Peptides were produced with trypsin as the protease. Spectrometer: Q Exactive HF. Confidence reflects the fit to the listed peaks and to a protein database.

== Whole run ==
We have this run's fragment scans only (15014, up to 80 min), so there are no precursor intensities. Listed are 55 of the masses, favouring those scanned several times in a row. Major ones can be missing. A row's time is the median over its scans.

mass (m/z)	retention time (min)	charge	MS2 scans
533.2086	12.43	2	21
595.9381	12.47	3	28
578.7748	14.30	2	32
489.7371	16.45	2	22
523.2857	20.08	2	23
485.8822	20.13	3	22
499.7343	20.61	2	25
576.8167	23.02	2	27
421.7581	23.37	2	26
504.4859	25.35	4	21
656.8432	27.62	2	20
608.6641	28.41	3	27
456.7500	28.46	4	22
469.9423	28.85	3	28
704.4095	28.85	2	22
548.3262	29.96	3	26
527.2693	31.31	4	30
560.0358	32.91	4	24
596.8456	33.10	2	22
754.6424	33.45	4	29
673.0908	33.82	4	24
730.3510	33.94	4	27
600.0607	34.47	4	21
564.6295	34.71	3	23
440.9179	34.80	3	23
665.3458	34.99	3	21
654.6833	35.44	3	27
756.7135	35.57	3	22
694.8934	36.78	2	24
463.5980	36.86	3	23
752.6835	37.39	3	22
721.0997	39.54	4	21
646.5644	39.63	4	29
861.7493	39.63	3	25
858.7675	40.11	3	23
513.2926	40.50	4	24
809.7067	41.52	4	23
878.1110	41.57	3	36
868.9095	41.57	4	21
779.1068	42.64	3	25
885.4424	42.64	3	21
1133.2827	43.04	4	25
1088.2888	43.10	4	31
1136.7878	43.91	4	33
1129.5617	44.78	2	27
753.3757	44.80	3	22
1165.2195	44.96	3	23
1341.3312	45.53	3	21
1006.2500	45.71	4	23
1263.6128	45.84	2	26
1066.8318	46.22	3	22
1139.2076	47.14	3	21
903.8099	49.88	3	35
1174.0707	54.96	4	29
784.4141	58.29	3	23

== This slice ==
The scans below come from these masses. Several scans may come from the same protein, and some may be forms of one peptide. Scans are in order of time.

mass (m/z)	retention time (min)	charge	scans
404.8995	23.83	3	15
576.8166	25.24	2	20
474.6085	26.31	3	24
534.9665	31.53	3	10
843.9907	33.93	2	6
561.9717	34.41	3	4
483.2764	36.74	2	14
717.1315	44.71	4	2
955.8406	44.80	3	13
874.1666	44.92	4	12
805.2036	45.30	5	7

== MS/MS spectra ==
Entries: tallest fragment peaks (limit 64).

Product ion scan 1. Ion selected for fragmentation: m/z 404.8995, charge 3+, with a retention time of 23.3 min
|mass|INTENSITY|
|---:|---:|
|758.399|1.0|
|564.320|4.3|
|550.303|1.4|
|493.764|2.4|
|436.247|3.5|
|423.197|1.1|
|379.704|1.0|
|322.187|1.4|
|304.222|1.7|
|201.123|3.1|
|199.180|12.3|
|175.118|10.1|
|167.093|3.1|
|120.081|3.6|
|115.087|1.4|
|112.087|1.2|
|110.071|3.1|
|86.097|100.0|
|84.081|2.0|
Sequence: LDIRLSGPWR
Est. probability: 85%
Annotated peaks: imm. L/I (86.097), imm. R-NH3 (112.087), y1 (175.118), a2 (201.123), y7 2+ (436.247), y9 2+ (550.303)

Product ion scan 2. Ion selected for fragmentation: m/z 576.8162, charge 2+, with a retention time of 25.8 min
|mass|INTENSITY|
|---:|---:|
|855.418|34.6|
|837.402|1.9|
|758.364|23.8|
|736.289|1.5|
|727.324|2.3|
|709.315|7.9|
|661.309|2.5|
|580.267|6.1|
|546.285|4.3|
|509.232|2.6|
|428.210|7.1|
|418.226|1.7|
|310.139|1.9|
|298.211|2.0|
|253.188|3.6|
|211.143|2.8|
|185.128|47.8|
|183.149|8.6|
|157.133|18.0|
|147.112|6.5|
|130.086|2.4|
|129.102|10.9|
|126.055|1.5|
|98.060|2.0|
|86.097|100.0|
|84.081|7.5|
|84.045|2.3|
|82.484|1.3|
Sequence: LALPPDQAAEK
Est. probability: 99%
Annotated peaks: imm. E-H2O (84.045), imm. K-NH3 (84.081), imm. L/I (86.097), y1-H2O (129.102), y1-NH3 (130.086), y1 (147.112), a2 (157.133), internal LP-CO (183.149), b2 (185.128), internal LP (211.143), b3 (298.211), internal PPD (310.139), y4 (418.226), y8 2+ (428.210), internal PPDQA (509.232), y5 (546.285), internal PPDQAA (580.267), y6 (661.309), y7 (758.364), y8-H2O (837.402), y8 (855.418)

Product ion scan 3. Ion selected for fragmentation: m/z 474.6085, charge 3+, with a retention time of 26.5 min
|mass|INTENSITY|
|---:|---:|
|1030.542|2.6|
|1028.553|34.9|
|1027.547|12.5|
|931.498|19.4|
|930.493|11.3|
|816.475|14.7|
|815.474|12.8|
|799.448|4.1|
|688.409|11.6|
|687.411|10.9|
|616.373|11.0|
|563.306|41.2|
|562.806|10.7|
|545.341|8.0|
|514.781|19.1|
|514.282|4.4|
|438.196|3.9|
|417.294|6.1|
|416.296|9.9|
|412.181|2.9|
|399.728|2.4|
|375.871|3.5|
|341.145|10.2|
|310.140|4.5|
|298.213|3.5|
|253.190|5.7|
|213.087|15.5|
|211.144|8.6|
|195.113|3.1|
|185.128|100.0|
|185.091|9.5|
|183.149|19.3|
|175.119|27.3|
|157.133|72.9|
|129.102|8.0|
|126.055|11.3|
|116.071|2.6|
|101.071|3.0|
Compared with scan 2, this peptide measures about 269.19 Da heavier. The peaks in common include scan 2's b2 and b3. Moved by the same mass: that scan's y1 to 416.296 (y3 here), y4 to 687.411 (y6 here), y5 to 815.474 (y7 here), y6 to 930.493 (y8 here), y7 to 1027.547 (y9 here).
Sequence: LALPPDQAAEKLR
Est. probability: 99%
Annotated peaks: imm. Q (101.071), a2 (157.133), y1 (175.119), internal LP-CO (183.149), internal PD-CO (185.091), b2 (185.128), internal PP (195.113), internal LP (211.144), internal PD (213.087), b3 (298.213), internal PPD (310.140), internal PDQ (341.145), y7-NH3 2+ (399.728), internal PDQA (412.181), y3 (416.296), internal PPDQ (438.196), y9 2+ (514.282), y4 (545.341), y10 2+ (562.806), y5 (616.373), y6 (687.411), y7 (815.474), y8 (930.493), y9 (1027.547)

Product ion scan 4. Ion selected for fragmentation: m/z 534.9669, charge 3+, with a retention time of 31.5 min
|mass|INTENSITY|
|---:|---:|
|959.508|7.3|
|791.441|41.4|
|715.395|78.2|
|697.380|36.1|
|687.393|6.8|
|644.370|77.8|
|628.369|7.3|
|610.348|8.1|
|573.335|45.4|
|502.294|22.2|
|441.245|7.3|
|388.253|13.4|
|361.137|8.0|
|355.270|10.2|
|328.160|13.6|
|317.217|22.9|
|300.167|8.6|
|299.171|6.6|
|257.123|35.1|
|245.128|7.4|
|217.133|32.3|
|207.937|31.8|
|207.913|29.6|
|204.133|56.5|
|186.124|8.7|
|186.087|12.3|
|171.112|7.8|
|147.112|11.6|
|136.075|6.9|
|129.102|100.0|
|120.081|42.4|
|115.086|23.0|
Sequence: KLLTGDSPFAANALGK
Est. probability: 99%
Annotated peaks: imm. F (120.081), y1-H2O (129.102), y1 (147.112), internal LG (171.112), internal AN (186.087), y2-H2O (186.124), y2 (204.133), internal PF-CO (217.133), internal PF (245.128), internal AAN (257.123), internal NAL (299.171), y3 (317.217), internal AANA (328.160), b3 (355.270), internal TGDS (361.137), y4 (388.253), y5 (502.294), y6 (573.335), b6-H2O (610.348), b6 (628.369), y7 (644.370), b7-H2O (697.380), b7 (715.395), y8 (791.441), b9 (959.508)

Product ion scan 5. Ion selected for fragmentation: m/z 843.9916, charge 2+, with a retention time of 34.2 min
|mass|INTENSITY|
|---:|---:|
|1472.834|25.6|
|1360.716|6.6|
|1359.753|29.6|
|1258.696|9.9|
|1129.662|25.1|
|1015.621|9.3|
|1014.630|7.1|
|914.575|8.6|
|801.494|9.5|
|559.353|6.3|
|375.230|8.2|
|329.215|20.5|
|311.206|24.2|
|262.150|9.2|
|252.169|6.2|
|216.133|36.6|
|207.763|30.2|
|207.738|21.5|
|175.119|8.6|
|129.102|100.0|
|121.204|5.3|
Sequence: SKLTENTLQLAIISR
Est. probability: 99%
Annotated peaks: y1 (175.119), b2 (216.133), y2 (262.150), b3-H2O (311.206), b3 (329.215), y3 (375.230), y5 (559.353), y9 (1014.630)

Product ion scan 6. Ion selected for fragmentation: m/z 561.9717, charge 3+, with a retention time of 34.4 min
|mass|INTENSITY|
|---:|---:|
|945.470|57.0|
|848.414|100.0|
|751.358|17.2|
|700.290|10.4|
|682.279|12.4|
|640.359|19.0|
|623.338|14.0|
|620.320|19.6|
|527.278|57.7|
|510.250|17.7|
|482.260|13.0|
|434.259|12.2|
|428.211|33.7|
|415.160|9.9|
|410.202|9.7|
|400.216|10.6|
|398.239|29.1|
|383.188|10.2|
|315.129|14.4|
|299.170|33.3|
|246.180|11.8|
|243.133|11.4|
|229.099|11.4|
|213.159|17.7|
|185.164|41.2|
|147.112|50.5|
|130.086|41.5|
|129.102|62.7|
Sequence: VLENALVPPMGESTVK
Est. probability: 99%
Annotated peaks: y1-H2O (129.102), y1-NH3 (130.086), y1 (147.112), a2 (185.164), b2 (213.159), internal PM (229.099), internal LE (243.133), y2 (246.180), internal NAL (299.170), internal ENA (315.129), internal NALV (398.239), internal PMGE (415.160), internal LENA (428.211), y4 (434.259), b5-NH3 (510.250), b5 (527.278), y6 (620.320), b6-NH3 (623.338), b6 (640.359), y7 (751.358), y8 (848.414), y9 (945.470)

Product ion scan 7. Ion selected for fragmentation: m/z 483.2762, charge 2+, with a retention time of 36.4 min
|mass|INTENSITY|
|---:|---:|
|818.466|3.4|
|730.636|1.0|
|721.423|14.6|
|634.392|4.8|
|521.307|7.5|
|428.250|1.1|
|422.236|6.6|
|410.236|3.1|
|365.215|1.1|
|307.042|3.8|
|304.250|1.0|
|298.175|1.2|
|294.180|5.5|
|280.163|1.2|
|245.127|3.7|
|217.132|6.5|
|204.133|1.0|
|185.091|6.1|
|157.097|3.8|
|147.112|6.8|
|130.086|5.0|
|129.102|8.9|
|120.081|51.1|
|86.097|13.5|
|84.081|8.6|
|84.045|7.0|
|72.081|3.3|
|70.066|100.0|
Sequence: FPAIIYGGK
Est. probability: 60%
Annotated peaks: imm. P (70.066), imm. K-NH3 (84.081), imm. L/I (86.097), imm. F (120.081), y1-H2O (129.102), y1-NH3 (130.086), y1 (147.112), y2 (204.133), a2 (217.132), b2 (245.127), y7 (721.423), y8 (818.466)

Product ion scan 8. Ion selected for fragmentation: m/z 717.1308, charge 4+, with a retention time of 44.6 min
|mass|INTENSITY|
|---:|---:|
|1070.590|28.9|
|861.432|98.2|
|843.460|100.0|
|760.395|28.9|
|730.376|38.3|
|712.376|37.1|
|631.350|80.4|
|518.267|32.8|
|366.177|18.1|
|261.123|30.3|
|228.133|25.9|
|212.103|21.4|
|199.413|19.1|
Sequence: RSANSLTLINPTPYYLTVTELNAGTR
Est. probability: 90%
Annotated peaks: internal NP (212.103), internal IN (228.133), internal PY (261.123), y5 (518.267), y6 (631.350), b7-H2O (712.376), b7 (730.376), y7 (760.395), b8 (843.460), y8 (861.432), b10 (1070.590)

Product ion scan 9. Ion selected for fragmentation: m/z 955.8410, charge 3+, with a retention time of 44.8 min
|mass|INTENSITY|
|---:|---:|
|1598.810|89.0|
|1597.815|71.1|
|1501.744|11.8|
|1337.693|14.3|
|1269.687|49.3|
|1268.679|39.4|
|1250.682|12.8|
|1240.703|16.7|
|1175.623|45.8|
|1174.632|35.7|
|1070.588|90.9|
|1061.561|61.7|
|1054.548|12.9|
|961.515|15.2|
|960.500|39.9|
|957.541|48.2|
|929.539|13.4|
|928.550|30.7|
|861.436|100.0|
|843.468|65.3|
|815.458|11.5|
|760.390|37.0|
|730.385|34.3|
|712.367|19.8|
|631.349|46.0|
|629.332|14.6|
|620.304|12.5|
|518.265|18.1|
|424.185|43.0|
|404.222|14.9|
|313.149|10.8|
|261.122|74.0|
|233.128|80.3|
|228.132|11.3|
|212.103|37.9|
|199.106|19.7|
The same neutral mass as scan 8, at another charge and at about the same time. Shared peaks include scan 8's b7, b8, b10, y5, y6, y7 and y8.
Sequence: RSANSLTLINPTPYYLTVTELNAGTR
Est. probability: 99%
Annotated peaks: internal PT (199.106), internal NP (212.103), internal IN (228.132), internal PY-CO (233.128), internal PY (261.122), internal NPT (313.149), y4 (404.222), internal PYY (424.185), y5 (518.265), b6 (629.332), y6 (631.349), b7-H2O (712.367), b7 (730.385), y7 (760.390), b8 (843.468), y8 (861.436), y9 (960.500), y10 (1061.561), b10 (1070.588), y11 (1174.632), y21 2+ (1175.623), b12-H2O (1250.682), b12 (1268.679), b12 isotope (1269.687), y12 (1337.693), y14 (1597.815), y14 isotope (1598.810)

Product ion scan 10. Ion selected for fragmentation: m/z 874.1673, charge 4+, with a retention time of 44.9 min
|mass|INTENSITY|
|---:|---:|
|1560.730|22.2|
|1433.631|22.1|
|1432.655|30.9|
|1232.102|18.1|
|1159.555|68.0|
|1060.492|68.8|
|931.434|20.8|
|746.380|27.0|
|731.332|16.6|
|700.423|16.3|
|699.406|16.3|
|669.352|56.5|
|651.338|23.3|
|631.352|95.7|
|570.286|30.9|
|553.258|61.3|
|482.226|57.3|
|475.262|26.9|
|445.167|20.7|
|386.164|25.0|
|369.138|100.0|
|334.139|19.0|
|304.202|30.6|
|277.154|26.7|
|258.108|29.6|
Sequence: QEQLAVTNNDENSTYLIQSWVENADGVKDGR
Est. probability: 90%
Annotated peaks: b2 (258.108), internal YL (277.154), b3-NH3 (369.138), b3 (386.164), internal TNND (445.167), y4 (475.262), b4-NH3 (482.226), b5-NH3 (553.258), b5 (570.286), y6 (631.352), b6-H2O (651.338), b6 (669.352), y7 (746.380), y10 (1060.492), y11 (1159.555), y13 (1432.655), y14 (1560.730)

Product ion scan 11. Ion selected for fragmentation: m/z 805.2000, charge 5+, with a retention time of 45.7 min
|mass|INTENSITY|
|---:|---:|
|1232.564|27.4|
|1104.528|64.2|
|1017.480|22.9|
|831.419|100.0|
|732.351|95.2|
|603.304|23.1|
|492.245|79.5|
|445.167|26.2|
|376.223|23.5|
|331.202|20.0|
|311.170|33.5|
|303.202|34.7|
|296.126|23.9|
Sequence: VIYPAGQKQEQLAVTNNDENSTYLIQSWVENADGVK
Est. probability: 60%
Annotated peaks: y3 (303.202), b3 (376.223), internal TNND (445.167), y6 (603.304), y7 (732.351), y8 (831.419), y10 (1104.528)

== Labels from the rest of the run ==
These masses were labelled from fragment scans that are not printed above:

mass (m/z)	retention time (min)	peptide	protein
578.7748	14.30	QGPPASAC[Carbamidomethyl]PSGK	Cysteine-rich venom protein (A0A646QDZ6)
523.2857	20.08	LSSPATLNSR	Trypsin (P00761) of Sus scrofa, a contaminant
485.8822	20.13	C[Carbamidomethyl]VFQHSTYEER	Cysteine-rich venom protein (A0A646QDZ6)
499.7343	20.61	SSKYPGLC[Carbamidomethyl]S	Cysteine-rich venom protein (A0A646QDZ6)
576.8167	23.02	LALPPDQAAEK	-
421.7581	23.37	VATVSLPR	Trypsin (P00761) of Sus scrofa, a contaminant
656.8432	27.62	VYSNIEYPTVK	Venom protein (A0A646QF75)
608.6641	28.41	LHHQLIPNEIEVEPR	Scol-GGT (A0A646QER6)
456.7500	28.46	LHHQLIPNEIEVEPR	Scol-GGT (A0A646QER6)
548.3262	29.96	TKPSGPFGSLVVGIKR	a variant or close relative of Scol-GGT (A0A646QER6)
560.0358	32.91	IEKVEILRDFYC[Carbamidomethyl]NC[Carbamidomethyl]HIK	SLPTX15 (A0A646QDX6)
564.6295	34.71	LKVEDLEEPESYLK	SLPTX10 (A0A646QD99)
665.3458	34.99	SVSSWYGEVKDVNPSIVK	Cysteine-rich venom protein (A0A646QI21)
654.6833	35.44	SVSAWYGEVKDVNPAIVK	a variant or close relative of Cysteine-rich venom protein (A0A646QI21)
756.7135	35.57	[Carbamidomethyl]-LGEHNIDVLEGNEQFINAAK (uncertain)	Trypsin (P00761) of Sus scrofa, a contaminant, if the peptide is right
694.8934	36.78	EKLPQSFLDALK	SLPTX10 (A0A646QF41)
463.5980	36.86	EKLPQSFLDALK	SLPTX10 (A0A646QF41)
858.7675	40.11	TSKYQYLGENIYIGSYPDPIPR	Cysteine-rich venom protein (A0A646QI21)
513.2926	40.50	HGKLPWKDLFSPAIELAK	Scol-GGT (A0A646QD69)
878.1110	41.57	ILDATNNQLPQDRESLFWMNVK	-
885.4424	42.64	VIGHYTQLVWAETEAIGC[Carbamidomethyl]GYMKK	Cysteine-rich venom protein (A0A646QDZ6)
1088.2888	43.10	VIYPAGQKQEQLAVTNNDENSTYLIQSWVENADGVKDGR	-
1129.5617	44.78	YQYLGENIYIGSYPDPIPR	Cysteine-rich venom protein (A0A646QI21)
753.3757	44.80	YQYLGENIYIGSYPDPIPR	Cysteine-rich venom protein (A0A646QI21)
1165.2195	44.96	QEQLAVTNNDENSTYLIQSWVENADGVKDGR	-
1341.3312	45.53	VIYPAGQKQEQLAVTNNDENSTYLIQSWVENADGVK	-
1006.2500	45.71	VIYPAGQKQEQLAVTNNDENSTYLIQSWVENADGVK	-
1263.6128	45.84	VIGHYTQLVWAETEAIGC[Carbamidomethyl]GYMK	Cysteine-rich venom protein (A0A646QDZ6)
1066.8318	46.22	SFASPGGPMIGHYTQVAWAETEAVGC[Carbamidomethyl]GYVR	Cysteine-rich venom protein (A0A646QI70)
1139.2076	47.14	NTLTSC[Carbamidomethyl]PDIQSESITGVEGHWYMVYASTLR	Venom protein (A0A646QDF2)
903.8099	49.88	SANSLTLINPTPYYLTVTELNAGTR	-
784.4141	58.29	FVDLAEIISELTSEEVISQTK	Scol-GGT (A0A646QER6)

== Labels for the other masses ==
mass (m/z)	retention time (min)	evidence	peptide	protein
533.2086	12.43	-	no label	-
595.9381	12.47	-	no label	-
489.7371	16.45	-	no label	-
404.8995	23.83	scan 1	LDIRLSGPWR	-
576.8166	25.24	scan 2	LALPPDQAAEK	-
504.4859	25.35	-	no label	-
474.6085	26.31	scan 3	LALPPDQAAEKLR	-
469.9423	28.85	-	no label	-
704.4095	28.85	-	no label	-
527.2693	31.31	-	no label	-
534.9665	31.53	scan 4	KLLTGDSPFAANALGK	-
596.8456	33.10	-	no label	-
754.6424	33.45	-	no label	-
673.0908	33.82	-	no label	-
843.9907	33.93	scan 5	SKLTENTLQLAIISR	-
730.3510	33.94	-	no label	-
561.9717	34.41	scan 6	VLENALVPPMGESTVK	-
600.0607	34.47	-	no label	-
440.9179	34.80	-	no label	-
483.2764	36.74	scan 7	FPAIIYGGK (uncertain)	-
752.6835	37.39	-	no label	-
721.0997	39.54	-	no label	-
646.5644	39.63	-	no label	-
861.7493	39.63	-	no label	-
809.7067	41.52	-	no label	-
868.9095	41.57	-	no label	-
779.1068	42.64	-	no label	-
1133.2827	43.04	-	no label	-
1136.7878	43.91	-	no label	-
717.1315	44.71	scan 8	RSANSLTLINPTPYYLTVTELNAGTR	-
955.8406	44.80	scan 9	RSANSLTLINPTPYYLTVTELNAGTR	-
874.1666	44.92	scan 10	QEQLAVTNNDENSTYLIQSWVENADGVKDGR	-
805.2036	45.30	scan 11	VIYPAGQKQEQLAVTNNDENSTYLIQSWVENADGVK (uncertain)	-
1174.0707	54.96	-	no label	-